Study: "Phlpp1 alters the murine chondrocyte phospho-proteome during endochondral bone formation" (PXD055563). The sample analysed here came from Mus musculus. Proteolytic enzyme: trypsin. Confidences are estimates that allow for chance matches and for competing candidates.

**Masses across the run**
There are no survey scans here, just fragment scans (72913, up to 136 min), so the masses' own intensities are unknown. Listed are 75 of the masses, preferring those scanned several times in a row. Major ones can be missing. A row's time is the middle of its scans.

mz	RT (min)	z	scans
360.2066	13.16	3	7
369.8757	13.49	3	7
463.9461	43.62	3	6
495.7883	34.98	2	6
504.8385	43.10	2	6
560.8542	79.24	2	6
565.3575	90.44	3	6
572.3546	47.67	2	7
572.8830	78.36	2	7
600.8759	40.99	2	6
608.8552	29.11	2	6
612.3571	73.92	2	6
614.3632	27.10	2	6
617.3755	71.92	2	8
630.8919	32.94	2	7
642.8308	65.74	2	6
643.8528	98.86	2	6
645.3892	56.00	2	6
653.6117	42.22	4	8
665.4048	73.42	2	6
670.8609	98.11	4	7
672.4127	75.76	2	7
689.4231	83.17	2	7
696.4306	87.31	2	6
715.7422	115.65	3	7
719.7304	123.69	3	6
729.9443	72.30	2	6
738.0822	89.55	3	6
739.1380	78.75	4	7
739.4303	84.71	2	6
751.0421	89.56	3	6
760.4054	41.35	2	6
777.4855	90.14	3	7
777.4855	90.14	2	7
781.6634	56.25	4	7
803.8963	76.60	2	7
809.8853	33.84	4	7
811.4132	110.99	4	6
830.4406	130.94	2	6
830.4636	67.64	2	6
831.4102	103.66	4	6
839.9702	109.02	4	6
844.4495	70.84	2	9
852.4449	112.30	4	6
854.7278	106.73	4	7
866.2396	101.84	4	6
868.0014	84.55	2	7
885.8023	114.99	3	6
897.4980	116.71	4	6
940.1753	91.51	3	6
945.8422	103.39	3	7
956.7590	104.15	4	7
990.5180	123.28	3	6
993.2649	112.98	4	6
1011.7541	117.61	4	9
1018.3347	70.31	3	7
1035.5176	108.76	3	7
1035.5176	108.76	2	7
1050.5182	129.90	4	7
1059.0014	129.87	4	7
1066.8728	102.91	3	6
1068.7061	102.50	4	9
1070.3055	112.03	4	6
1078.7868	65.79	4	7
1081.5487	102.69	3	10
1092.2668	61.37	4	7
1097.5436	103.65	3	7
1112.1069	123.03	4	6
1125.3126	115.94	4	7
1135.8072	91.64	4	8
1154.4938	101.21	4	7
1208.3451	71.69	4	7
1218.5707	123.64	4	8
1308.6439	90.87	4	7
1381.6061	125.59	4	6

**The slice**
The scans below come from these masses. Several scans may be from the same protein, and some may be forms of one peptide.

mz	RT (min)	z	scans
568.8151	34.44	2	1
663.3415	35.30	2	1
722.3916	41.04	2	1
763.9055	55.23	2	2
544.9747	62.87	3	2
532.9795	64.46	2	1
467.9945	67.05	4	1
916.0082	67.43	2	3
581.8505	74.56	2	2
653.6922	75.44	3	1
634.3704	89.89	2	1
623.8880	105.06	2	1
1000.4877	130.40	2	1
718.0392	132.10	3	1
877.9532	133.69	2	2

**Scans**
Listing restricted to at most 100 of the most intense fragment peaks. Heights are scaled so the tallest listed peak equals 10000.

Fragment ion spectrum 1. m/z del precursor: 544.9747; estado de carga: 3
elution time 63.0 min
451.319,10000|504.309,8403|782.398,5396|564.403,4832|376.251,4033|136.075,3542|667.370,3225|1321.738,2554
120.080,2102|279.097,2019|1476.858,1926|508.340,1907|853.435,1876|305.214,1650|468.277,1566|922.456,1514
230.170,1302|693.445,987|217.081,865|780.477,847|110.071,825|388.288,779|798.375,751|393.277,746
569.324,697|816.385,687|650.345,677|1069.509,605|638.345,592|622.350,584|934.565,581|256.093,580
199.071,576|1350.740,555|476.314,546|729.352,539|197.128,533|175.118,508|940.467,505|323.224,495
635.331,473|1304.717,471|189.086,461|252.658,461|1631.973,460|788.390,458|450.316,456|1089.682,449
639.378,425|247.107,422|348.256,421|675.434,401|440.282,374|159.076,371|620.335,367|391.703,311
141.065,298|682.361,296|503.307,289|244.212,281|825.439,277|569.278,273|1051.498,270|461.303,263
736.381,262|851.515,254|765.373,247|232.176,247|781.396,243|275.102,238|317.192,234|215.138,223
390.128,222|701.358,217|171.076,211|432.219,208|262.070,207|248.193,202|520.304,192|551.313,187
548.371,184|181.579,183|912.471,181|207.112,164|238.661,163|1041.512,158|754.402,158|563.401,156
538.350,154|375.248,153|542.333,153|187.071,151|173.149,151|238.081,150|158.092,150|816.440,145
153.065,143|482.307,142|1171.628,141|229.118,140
Peptide: (tmtpro)-AQYDASELK(tmtpro), 0.99
Source protein: Annexin A2 (Anxa2, P07356)
Peaks accounted for:
136.075 imm Y
141.065 int AS-H2O
159.076 int AS
187.071 int DA
189.086 int SE-CO
199.071 int SE-H2O
217.081 int SE
279.097 int YD
305.214 intact tag
348.256 a(1)
376.251 b(1)
451.319 y(1)
476.314 a(2)
504.309 b(2)
564.403 y(2)
620.335 y(8)-H2O²⁺
639.378 a(3)
650.345 b(3)-NH3
667.370 b(3)
675.434 y(3)-H2O
693.445 y(3)
754.402 a(4)
765.373 b(4)-NH3
780.477 y(4)
782.398 b(4)
825.439 a(5)
851.515 y(5)
853.435 b(5)
912.471 a(6)
922.456 b(6)-H2O
940.467 b(6)
1041.512 a(7)
1051.498 b(7)-H2O
1069.509 b(7)

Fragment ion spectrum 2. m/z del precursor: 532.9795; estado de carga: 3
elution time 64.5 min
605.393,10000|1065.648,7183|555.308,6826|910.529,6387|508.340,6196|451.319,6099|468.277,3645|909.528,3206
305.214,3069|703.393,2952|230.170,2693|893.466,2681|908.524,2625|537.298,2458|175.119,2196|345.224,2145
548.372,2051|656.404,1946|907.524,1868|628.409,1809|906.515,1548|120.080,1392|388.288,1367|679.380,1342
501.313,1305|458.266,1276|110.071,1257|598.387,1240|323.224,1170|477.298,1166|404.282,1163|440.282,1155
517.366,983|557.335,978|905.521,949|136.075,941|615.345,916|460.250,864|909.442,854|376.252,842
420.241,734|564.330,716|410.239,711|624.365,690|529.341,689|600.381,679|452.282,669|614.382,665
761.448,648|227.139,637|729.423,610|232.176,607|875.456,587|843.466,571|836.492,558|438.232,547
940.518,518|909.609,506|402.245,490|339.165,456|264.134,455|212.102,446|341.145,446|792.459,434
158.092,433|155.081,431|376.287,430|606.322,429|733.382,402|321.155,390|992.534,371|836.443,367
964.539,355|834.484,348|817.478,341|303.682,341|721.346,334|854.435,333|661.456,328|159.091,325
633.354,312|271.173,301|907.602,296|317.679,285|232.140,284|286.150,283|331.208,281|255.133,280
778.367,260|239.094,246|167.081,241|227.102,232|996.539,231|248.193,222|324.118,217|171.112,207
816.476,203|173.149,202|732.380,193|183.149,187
Peptide: (tmtpro)-YSPPSGVPGK(tmtpro), 0.95
Source protein: Tetratricopeptide repeat protein 39B (Ttc39b, Q8BYY4)
Peaks accounted for:
136.075 imm Y
305.214 intact tag
339.165 int PPSG
438.232 int PPSGV
440.282 a(1)
451.319 y(1)
468.277 b(1)
508.340 y(2)
537.298 b(2)-H2O
555.308 b(2)
605.393 y(3)
624.365 a(3)
836.443 b(5)
875.456 b(6)-H2O
893.466 b(6)
964.539 a(7)
992.534 b(7)

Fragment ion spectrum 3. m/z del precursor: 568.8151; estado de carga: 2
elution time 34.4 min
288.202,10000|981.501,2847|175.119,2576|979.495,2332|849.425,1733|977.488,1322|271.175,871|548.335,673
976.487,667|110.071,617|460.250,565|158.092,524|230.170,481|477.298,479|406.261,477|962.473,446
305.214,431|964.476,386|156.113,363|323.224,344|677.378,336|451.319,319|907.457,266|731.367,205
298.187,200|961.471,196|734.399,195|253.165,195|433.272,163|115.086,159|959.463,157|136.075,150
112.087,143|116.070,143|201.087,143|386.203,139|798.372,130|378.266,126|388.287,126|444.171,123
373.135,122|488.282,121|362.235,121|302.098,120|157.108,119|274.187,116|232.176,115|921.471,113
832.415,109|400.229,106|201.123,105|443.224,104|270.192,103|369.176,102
Peptide: (tmtpro)-TAAEGDIR, 0.99
Source protein: Cytospin-A (Specc1l, Q2KN98)
Peaks accounted for:
112.087 imm R-NH3
157.108 y(1)-H2O
158.092 y(1)-NH3
175.119 y(1)
201.087 int AE
270.192 y(2)-H2O
271.175 y(2)-NH3
288.202 y(2)
302.098 int EGD
305.214 intact tag
373.135 int AEGD
378.266 a(1)
386.203 y(3)-NH3
406.261 b(1)
443.224 y(4)-NH3
460.250 y(4)
477.298 b(2)
548.335 b(3)
677.378 b(4)
731.367 y(7)
734.399 b(5)
849.425 b(6)

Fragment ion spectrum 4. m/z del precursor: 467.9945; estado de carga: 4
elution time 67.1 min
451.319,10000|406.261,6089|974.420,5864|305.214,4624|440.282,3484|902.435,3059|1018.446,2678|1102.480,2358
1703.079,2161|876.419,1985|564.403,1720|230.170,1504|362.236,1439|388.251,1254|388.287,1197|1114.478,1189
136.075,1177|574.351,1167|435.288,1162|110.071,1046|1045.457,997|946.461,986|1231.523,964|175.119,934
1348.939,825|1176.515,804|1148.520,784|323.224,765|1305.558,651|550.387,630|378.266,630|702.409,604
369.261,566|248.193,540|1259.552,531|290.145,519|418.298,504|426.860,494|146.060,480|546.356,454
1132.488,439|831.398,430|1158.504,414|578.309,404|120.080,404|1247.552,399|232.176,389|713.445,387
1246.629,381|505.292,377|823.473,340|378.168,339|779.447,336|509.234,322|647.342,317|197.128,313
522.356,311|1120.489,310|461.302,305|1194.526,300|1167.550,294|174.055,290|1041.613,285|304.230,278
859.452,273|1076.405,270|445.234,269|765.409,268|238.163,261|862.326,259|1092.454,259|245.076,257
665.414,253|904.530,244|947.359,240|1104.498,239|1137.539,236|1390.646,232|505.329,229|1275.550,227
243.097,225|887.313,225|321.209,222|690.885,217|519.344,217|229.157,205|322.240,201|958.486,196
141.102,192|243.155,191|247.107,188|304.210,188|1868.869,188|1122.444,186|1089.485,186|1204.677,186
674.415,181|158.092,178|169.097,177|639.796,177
Against scan 1, the neutral mass is about 236.05 Da heavier. The peaks in common include that scan's y(1) and y(2). Moved by the same mass: scan 1's b(4) to 1018.446 (b(6) here), b(5) to 1089.485 (b(7) here), b(6) to 1176.515 (b(8) here), b(7) to 1305.558 (b(9) here).
Peptide: (tmtpro)-TPAQYDASELK(tmtpro) and a calcium ion in place of two protons (+37.947 Da), position not fixed by the fragments, 0.90
Source protein: Annexin A2 (Anxa2, P07356)
Peaks accounted for:
136.075 imm Y
305.214 intact tag
378.266 a(1)
406.261 b(1)
451.319 y(1)
546.356 a(3)
564.403 y(2)
574.351 b(3)
639.796 y(8)-NH3²⁺
674.415 a(4)
702.409 b(4)
1018.446 b(6)
1089.485 b(7)
1148.520 a(8)
1158.504 b(8)-H2O
1167.550 y(7)
1176.515 b(8)
1305.558 b(9)

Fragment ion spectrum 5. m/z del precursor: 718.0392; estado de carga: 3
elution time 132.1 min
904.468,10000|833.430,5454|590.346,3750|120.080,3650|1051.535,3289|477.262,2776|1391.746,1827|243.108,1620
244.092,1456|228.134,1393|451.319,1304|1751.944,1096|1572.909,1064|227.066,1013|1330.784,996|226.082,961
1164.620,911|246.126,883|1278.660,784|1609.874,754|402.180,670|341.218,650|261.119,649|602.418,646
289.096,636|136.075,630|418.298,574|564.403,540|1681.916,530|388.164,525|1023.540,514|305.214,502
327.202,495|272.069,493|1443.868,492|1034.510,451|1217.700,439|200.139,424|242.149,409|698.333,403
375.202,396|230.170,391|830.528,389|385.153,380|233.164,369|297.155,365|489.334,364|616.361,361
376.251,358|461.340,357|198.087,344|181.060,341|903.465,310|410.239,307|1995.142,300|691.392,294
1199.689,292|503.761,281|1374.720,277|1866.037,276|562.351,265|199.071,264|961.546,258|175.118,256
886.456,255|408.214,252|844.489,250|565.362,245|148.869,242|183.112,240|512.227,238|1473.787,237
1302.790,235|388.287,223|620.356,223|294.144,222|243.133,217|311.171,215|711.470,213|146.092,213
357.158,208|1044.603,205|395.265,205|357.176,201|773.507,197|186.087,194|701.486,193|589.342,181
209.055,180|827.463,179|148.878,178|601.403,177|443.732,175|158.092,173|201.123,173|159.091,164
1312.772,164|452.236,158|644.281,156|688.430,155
Peptide: (tmtpro)-GDLENAFLNLVQC(cam)IQN, 0.99
Source protein: Annexin A2 (Anxa2, P07356)
Peaks accounted for:
120.080 imm F
158.092 int NA-CO
186.087 int NA
200.139 int LN-CO
228.134 int LN
242.149 int IQ
243.108 y(2)-H2O
243.133 int LE
244.092 y(2)-NH3
261.119 y(2)
289.096 int QC(cam)
305.214 intact tag
327.202 int NLV
341.218 int LNL
357.176 y(3)-NH3
375.202 int FLN
388.164 int VQC(cam)
402.180 int QC(cam)I
477.262 b(2)
562.351 a(3)
590.346 b(3)
833.430 b(5)
886.456 b(6)-H2O
904.468 b(6)
1023.540 a(7)
1034.510 b(7)-NH3
1051.535 b(7)
1164.620 b(8)
1278.660 b(9)
1374.720 b(10)-NH3
1391.746 b(10)
1473.787 b(11)-NH3

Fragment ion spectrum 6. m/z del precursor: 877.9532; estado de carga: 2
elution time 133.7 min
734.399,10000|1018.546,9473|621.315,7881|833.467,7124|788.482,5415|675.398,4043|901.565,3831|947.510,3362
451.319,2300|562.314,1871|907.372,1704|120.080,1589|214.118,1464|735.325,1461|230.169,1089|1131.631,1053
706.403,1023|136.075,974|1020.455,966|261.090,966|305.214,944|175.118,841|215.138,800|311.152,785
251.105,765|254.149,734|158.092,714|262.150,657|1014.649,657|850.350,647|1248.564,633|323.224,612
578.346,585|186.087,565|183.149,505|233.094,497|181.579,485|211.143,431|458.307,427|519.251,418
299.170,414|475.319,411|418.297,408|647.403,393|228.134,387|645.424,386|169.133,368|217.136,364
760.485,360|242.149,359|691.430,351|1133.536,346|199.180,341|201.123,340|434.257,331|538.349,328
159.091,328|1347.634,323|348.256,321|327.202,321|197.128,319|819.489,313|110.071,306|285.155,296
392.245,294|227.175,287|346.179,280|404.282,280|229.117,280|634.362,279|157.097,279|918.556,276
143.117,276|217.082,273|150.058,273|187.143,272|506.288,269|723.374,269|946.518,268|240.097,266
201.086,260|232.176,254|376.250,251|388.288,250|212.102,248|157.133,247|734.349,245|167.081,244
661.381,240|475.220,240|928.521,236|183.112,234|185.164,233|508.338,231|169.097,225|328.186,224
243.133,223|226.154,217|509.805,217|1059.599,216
Peptide: (tmtpro)-SNDIVNAIMELTM, 0.99
Source protein: Nascent polypeptide-associated complex subunit alpha (Naca, Q60817)
Peaks accounted for:
150.058 y(1)
158.092 int NA-CO
186.087 int NA
187.143 int LT-CO
197.128 int LT-H2O
201.123 int DI-CO
214.118 int VN
215.138 int LT
229.117 int DI
233.094 y(2)-H2O
243.133 int EL
251.105 y(2)
261.090 int ME
285.155 int VNA
299.170 int NAI
305.214 intact tag
327.202 int IVN
328.186 int DIV
346.179 y(3)-H2O
392.245 b(1)
475.220 y(4)-H2O
506.288 b(2)
621.315 b(3)
706.403 a(4)
734.399 b(4)
833.467 b(5)
947.510 b(6)
1018.546 b(7)
1131.631 b(8)

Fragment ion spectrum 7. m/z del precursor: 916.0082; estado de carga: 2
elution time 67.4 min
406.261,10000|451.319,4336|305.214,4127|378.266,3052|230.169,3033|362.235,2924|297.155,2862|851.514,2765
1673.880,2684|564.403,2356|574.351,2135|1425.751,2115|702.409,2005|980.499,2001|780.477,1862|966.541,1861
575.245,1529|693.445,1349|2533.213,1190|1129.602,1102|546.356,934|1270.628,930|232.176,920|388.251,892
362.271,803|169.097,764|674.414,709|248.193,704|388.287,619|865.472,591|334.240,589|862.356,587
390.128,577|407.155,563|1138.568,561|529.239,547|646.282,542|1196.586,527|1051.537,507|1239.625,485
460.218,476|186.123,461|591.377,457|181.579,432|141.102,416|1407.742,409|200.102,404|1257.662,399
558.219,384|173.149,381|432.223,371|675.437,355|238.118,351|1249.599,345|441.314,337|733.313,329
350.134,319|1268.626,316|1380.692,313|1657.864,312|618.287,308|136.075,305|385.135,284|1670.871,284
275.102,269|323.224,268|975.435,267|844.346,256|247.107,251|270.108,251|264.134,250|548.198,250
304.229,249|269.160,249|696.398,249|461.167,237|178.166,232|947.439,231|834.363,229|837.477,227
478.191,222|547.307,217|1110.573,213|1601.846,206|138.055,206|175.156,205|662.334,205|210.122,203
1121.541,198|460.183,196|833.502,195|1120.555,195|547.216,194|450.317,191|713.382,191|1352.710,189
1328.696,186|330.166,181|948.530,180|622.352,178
Against scan 4, the neutral mass is about 37.95 Da lighter. Shared peaks include scan 4's b(1), b(3), b(4), y(1) and y(2). Shifted by that mass: scan 4's b(6) to 980.499, b(7) to 1051.537, b(8) to 1138.568, y(7) to 1129.602.
Peptide: (tmtpro)-TPAQYDASELK(tmtpro), 0.99
Source protein: Annexin A2 (Anxa2, P07356)
Peaks accounted for:
136.075 imm Y
141.102 int PA-CO
169.097 int PA
200.102 int AQ
297.155 int PAQ
305.214 intact tag
330.166 int SEL
350.134 int YDA
378.266 a(1)
406.261 b(1)
407.155 int QYD
451.319 y(1)
460.218 int PAQY
478.191 int AQYD
546.356 a(3)
564.403 y(2)
574.351 b(3)
575.245 int PAQYD
646.282 int PAQYDA
674.414 a(4)
675.437 y(3)-H2O
693.445 y(3)
702.409 b(4)
713.382 y(10)²⁺
780.477 y(4)
833.502 y(5)-H2O
837.477 a(5)
851.514 y(5)
865.472 b(5)
948.530 y(6)-H2O
966.541 y(6)
980.499 b(6)
1051.537 b(7)
1110.573 a(8)
1120.555 b(8)-H2O
1121.541 b(8)-NH3
1129.602 y(7)
1138.568 b(8)
1249.599 b(9)-H2O
1257.662 y(8)
1328.696 y(9)
1380.692 b(10)
1407.742 y(10)-H2O
1425.751 y(10)

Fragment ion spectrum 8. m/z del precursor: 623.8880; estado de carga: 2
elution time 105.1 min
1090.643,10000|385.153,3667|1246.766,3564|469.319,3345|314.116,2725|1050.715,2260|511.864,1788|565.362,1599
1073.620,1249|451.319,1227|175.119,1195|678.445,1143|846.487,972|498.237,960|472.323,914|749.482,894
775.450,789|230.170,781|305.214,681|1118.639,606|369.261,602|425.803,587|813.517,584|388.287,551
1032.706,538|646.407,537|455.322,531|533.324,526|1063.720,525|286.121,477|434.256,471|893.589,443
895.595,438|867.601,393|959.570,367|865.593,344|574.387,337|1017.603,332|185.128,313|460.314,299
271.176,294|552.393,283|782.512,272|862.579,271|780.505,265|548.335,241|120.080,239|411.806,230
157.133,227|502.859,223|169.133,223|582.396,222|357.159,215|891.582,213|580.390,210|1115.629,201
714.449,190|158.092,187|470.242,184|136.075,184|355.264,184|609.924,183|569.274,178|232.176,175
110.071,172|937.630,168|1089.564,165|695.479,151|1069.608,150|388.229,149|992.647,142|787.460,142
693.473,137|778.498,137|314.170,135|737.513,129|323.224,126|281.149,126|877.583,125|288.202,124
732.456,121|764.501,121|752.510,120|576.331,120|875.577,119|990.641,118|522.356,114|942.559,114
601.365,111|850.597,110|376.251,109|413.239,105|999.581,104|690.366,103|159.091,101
Peptide: (tmtpro)-EVIEALLR, 0.90
Source protein: Ras association domain-containing protein 1 (Rassf1, Q99MK9) (or a close relative)
Peaks accounted for:
158.092 y(1)-NH3
175.119 y(1)
271.176 y(2)-NH3
288.202 y(2)
305.214 intact tag
434.256 b(1)
472.323 y(4)
533.324 b(2)
601.365 y(5)
646.407 b(3)
714.449 y(6)
775.450 b(4)
813.517 y(7)
846.487 b(5)
959.570 b(6)
1246.766 precursor

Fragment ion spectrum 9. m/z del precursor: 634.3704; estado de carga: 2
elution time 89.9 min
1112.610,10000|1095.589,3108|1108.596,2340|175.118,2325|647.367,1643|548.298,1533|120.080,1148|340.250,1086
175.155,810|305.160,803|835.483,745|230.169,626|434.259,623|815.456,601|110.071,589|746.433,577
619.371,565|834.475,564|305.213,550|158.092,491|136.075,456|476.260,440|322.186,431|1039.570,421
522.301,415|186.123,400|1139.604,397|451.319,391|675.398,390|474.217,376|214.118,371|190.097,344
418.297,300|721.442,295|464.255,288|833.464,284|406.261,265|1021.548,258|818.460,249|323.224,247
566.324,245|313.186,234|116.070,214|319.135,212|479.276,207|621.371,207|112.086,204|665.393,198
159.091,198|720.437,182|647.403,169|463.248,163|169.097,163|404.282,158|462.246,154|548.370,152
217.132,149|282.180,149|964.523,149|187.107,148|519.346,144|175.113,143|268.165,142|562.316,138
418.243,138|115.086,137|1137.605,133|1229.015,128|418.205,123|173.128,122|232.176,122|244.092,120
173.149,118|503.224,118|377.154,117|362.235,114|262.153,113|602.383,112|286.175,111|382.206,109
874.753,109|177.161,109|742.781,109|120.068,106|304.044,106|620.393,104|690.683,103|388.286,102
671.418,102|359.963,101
Peptide: (tmtpro)-ENVVSLFR, 0.99
Source protein: Tetratricopeptide repeat protein 39B (Ttc39b, Q8BYY4)
Peaks accounted for:
112.086 imm R-NH3
120.080 imm F
158.092 y(1)-NH3
175.118 y(1)
268.165 int VVS-H2O
286.175 int VVS
305.160 y(2)-NH3
305.213 intact tag
313.186 int NVV
322.186 y(2)
406.261 a(1)
418.243 y(3)-NH3
434.259 b(1)
522.301 y(4)
548.298 b(2)
619.371 a(3)
621.371 y(5)
647.367 b(3)
720.437 y(6)
746.433 b(4)
815.456 b(5)-H2O
833.464 b(5)
834.475 y(7)

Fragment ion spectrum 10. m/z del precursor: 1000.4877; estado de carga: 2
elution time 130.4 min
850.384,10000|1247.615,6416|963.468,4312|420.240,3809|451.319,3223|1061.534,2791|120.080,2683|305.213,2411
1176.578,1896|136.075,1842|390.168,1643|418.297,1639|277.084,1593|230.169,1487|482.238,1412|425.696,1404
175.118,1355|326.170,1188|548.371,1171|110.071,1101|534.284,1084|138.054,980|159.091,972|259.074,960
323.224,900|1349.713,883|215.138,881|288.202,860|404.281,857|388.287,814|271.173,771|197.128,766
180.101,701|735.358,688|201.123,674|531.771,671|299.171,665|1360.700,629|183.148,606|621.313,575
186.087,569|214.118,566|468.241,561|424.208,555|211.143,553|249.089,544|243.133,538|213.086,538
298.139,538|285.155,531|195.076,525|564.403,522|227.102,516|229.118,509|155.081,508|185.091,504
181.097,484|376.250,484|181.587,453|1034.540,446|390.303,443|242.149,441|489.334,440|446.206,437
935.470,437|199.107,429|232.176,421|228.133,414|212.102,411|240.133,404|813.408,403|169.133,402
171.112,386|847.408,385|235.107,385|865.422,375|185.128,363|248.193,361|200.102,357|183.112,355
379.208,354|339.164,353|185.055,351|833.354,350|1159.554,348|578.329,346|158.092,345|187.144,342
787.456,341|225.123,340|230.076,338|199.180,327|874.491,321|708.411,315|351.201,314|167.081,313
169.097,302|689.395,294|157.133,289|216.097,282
Peptide: (tmtpro)-N(deam)NSNDIVNAIM(ox)ELTM, 0.95
Source protein: Nascent polypeptide-associated complex subunit alpha (Naca, Q60817)
Peaks accounted for:
285.155 int VNA
299.171 int NAI
305.213 intact tag
390.168 int IM(ox)E
420.240 b(1)
446.206 int NAIM(ox)
534.284 b(2)
621.313 b(3)
735.358 b(4)
833.354 b(5)-NH3
850.384 b(5)
935.470 a(6)
963.468 b(6)
1159.554 b(8)-NH3
1176.578 b(8)
1247.615 b(9)
1360.700 b(10)

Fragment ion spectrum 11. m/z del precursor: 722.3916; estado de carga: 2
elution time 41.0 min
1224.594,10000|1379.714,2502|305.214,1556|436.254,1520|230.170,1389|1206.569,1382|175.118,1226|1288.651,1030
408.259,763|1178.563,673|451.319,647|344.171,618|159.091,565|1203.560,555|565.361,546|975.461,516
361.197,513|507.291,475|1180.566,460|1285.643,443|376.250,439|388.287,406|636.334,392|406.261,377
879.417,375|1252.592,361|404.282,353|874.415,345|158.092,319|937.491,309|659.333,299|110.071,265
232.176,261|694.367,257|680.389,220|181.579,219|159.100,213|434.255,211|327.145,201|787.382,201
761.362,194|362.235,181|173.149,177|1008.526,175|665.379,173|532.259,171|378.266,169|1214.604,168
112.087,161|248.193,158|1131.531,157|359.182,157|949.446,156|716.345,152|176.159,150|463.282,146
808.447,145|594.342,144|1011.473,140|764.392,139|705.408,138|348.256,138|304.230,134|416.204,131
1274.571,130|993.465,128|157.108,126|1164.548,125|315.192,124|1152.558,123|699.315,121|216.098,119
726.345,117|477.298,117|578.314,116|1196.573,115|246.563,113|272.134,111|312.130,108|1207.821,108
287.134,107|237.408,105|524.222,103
Peptide: (tmtpro)-MAEQDNK(tmtpro), 0.99
Source protein: Cytospin-A (Specc1l, Q2KN98)
Peaks accounted for:
305.214 intact tag
408.259 a(1)
436.254 b(1)
451.319 y(1)
507.291 b(2)
565.361 y(2)
636.334 b(3)
680.389 y(3)
764.392 b(4)
808.447 y(4)
879.417 b(5)
937.491 y(5)
993.465 b(6)
1008.526 y(6)

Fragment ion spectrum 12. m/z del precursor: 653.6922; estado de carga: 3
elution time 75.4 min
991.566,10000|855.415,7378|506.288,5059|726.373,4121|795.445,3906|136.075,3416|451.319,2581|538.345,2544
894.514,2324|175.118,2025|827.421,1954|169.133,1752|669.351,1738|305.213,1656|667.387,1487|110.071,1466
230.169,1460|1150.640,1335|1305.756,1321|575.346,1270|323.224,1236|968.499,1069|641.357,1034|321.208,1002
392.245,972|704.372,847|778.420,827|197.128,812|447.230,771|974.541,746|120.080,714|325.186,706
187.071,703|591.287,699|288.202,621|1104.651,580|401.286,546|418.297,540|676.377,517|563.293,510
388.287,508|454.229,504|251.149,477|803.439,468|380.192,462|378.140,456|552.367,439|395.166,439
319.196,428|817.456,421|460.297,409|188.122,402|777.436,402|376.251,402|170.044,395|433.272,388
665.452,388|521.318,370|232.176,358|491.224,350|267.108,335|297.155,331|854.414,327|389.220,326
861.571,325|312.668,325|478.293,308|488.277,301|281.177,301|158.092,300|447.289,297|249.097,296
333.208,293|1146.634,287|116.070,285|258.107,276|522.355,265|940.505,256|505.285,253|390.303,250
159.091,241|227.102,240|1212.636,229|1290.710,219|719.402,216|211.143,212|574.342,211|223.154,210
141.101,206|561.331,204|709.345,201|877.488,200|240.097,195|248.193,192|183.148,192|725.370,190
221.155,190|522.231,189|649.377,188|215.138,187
Peptide: (tmtpro)-SNYGELPVQEHLLR, 0.99
Source protein: Cytospin-A (Specc1l, Q2KN98)
Peaks accounted for:
110.071 imm H
136.075 imm Y
158.092 y(1)-NH3
169.133 int PV-CO
175.118 y(1)
183.148 int LP-CO
187.071 int GE
197.128 int PV
211.143 int LP
223.154 int HL-CO
240.097 int QE-H2O
249.097 int EH-H2O
251.149 int HL
258.107 int QE
267.108 int EH
288.202 y(2)
305.213 intact tag
325.186 int PVQ
380.192 int EHL
389.220 y(6)-H2O²⁺
392.245 b(1)
395.166 int QEH
401.286 y(3)
454.229 int PVQE
478.293 a(2)
488.277 b(2)-H2O
506.288 b(2)
521.318 y(4)-NH3
538.345 y(4)
591.287 int PVQEH
641.357 a(3)
649.377 y(5)-H2O
667.387 y(5)
669.351 b(3)
704.372 int PVQEHL
709.345 b(4)-NH3
726.373 b(4)
777.436 y(6)-H2O
778.420 y(6)-NH3
795.445 y(6)
827.421 a(5)
855.415 b(5)
877.488 y(7)-NH3
894.514 y(7)
940.505 a(6)
968.499 b(6)
974.541 y(8)-NH3
991.566 y(8)
1104.651 y(9)
1290.710 y(11)

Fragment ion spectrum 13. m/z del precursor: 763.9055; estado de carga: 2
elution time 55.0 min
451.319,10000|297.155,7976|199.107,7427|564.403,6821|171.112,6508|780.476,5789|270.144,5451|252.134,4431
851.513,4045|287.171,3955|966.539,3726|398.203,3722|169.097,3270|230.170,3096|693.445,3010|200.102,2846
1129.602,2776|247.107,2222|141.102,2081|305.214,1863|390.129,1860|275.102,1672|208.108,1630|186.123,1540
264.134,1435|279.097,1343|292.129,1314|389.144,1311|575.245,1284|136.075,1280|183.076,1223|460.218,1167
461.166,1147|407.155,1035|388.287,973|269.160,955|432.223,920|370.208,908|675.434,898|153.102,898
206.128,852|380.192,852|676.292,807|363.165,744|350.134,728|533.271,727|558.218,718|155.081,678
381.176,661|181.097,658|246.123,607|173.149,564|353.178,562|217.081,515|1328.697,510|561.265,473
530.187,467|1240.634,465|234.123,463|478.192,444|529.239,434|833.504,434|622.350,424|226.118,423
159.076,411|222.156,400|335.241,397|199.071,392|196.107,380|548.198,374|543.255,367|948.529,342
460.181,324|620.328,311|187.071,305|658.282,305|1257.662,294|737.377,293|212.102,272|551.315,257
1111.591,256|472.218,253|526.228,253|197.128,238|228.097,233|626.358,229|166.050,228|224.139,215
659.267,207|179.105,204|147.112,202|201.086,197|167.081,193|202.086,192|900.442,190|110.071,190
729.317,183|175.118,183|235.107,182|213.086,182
Against scan 7, this peptide measures about 304.21 Da lighter. Shared peaks include that scan's y(2), y(3), y(4), y(5), y(6), y(7), y(8) and y(9). Moved by the same mass: that scan's b(3) to 270.144, b(4) to 398.203, b(5) to 561.265, b(6) to 676.292.
Peptide: TPAQYDASELK(tmtpro), 0.99
Source protein: Annexin A2 (Anxa2, P07356)
Peaks accounted for:
136.075 imm Y
141.102 int PA-CO
159.076 int AS
169.097 int PA
171.112 a(2)
181.097 b(2)-H2O
187.071 int DA
199.071 int SE-H2O
199.107 b(2)
200.102 int AQ
217.081 int SE
252.134 b(3)-H2O
264.134 int QY-CO
270.144 b(3)
279.097 int YD
292.129 int QY
297.155 int PAQ
305.214 intact tag
350.134 int YDA
363.165 int AQY
370.208 a(4)
380.192 b(4)-H2O
381.176 b(4)-NH3
398.203 b(4)
407.155 int QYD
451.319 y(1)
460.218 int PAQY
478.192 int AQYD
533.271 a(5)
543.255 b(5)-H2O
561.265 b(5)
564.403 y(2)
575.245 int PAQYD
620.328 y(8)-H2O²⁺
658.282 b(6)-H2O
659.267 b(6)-NH3
675.434 y(3)-H2O
676.292 b(6)
693.445 y(3)
729.317 b(7)-H2O
780.476 y(4)
833.504 y(5)-H2O
851.513 y(5)
948.529 y(6)-H2O
966.539 y(6)
1111.591 y(7)-H2O
1129.602 y(7)
1240.634 y(8)-NH3
1257.662 y(8)
1328.697 y(9)

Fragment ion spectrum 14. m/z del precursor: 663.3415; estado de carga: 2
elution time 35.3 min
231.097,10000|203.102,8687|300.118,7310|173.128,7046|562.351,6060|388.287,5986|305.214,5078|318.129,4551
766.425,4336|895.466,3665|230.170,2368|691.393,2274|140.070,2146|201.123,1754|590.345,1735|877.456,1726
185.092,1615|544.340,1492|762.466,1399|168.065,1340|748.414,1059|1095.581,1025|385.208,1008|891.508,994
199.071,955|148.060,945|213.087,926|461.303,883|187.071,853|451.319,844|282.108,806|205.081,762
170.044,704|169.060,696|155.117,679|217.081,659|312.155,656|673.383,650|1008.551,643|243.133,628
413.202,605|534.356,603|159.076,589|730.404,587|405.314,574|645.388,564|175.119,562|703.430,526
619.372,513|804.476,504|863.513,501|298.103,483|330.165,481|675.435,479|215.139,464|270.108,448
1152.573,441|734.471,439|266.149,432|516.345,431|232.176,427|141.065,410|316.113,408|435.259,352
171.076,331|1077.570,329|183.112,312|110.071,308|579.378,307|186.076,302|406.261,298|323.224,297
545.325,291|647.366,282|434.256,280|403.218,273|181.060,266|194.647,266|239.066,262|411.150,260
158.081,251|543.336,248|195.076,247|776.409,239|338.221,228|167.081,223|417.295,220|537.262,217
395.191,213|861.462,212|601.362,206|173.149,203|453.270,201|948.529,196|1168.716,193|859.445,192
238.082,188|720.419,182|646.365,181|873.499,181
Peptide: TESIEK(tmtpro)EGE, 0.98
Source protein: High mobility group nucleosome-binding domain-containing protein 3 (Hmgn3, Q9DCB1)
Peaks accounted for:
148.060 y(1)
173.128 int SI-CO
183.112 int SI-H2O
187.071 y(2)-H2O
199.071 int ES-H2O
201.123 int SI
203.102 a(2)
205.081 y(2)
213.087 b(2)-H2O
215.139 int IE-CO
217.081 int ES
231.097 b(2)
243.133 int IE
300.118 b(3)-H2O
305.214 intact tag
312.155 int ESI-H2O
316.113 y(3)-H2O
318.129 b(3)
330.165 int ESI
413.202 b(4)-H2O
534.356 int EK(tmtpro)-CO
544.340 int EK(tmtpro)-H2O
562.351 int EK(tmtpro)
601.362 int K(tmtpro)EG-H2O
619.372 int K(tmtpro)EG
673.383 int EK(tmtpro)E-H2O
675.435 int IEK(tmtpro)
691.393 int EK(tmtpro)E
748.414 y(4)-H2O
762.466 int SIEK(tmtpro)
766.425 y(4)
804.476 int IEK(tmtpro)E
877.456 y(5)-H2O
895.466 y(5)
1008.551 y(6)
1077.570 y(7)-H2O
1095.581 y(7)

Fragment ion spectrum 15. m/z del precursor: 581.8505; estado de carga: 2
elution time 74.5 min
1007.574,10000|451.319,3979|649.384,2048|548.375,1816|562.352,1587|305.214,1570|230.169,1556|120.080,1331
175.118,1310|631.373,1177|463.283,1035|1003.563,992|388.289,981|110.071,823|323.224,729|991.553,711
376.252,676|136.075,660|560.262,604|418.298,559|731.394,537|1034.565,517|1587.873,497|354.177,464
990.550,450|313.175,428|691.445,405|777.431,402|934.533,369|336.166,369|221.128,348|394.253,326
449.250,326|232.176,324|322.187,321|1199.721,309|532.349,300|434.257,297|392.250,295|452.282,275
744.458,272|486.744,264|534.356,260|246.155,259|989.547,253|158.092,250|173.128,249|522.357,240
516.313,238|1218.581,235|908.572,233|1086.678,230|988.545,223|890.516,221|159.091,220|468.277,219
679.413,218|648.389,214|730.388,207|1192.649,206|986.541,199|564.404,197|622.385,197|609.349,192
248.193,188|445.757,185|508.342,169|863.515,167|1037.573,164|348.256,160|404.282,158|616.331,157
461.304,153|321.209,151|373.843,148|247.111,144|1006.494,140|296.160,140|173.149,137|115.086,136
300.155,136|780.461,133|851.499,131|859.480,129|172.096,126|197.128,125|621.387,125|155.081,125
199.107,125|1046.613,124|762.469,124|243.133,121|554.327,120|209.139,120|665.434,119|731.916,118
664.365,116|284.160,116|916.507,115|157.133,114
Peptide: unassigned
Seems to contain ions of: (tmtpro)-ASVSITFDNSDK(tmtpro)K(tmtpro)/4 at m/z 581.84, with y(1) 451.319, b(2) 463.283, b(3) 562.352, b(4) 649.384, b(5) 762.469, b(6) 863.515, y(5) 1199.721

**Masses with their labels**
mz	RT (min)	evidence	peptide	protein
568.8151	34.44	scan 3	(tmtpro)-TAAEGDIR	Specc1l
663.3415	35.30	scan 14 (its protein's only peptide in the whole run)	TESIEK(tmtpro)EGE	Hmgn3 (rests on one peptide)
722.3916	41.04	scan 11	(tmtpro)-MAEQDNK(tmtpro)	Specc1l
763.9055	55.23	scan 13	TPAQYDASELK(tmtpro)	Anxa2
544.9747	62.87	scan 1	(tmtpro)-AQYDASELK(tmtpro)	Anxa2
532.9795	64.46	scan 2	(tmtpro)-YSPPSGVPGK(tmtpro)	Ttc39b
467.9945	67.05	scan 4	(tmtpro)-TPAQYDASELK(tmtpro) with a calcium ion in place of two protons (+37.947 Da) (unlocalised)	Anxa2
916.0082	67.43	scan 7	(tmtpro)-TPAQYDASELK(tmtpro)	Anxa2
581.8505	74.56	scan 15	unknown	-
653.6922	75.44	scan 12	(tmtpro)-SNYGELPVQEHLLR	Specc1l
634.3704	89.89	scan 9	(tmtpro)-ENVVSLFR	Ttc39b
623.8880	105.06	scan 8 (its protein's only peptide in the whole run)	(tmtpro)-EVIEALLR	Rassf1 (or a close relative) (rests on one peptide)
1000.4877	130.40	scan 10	(tmtpro)-N(deam)NSNDIVNAIM(ox)ELTM	Naca
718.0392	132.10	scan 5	(tmtpro)-GDLENAFLNLVQC(cam)IQN	Anxa2
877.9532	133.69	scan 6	(tmtpro)-SNDIVNAIMELTM	Naca

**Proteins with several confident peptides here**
- Scans 1, 4, 5, 7 and 13: 3 peptides of Annexin A2 (Anxa2, P07356). These scans cover residues 105-115 and 250-265 of its 339 residues.
- Scans 2 and 9: 2 peptides of Tetratricopeptide repeat protein 39B (Ttc39b, Q8BYY4). These scans cover residues 424-431 and 458-467 of its 617 residues.
- Scans 3, 11 and 12: 3 peptides of Cytospin-A (Specc1l, Q2KN98). These scans cover residues 158-165, 523-529 and 907-920 of its 1118 residues.
- Scans 6 and 10: 2 peptides of Nascent polypeptide-associated complex subunit alpha (Naca, Q60817). These scans cover residues 201-215 of its 215 residues.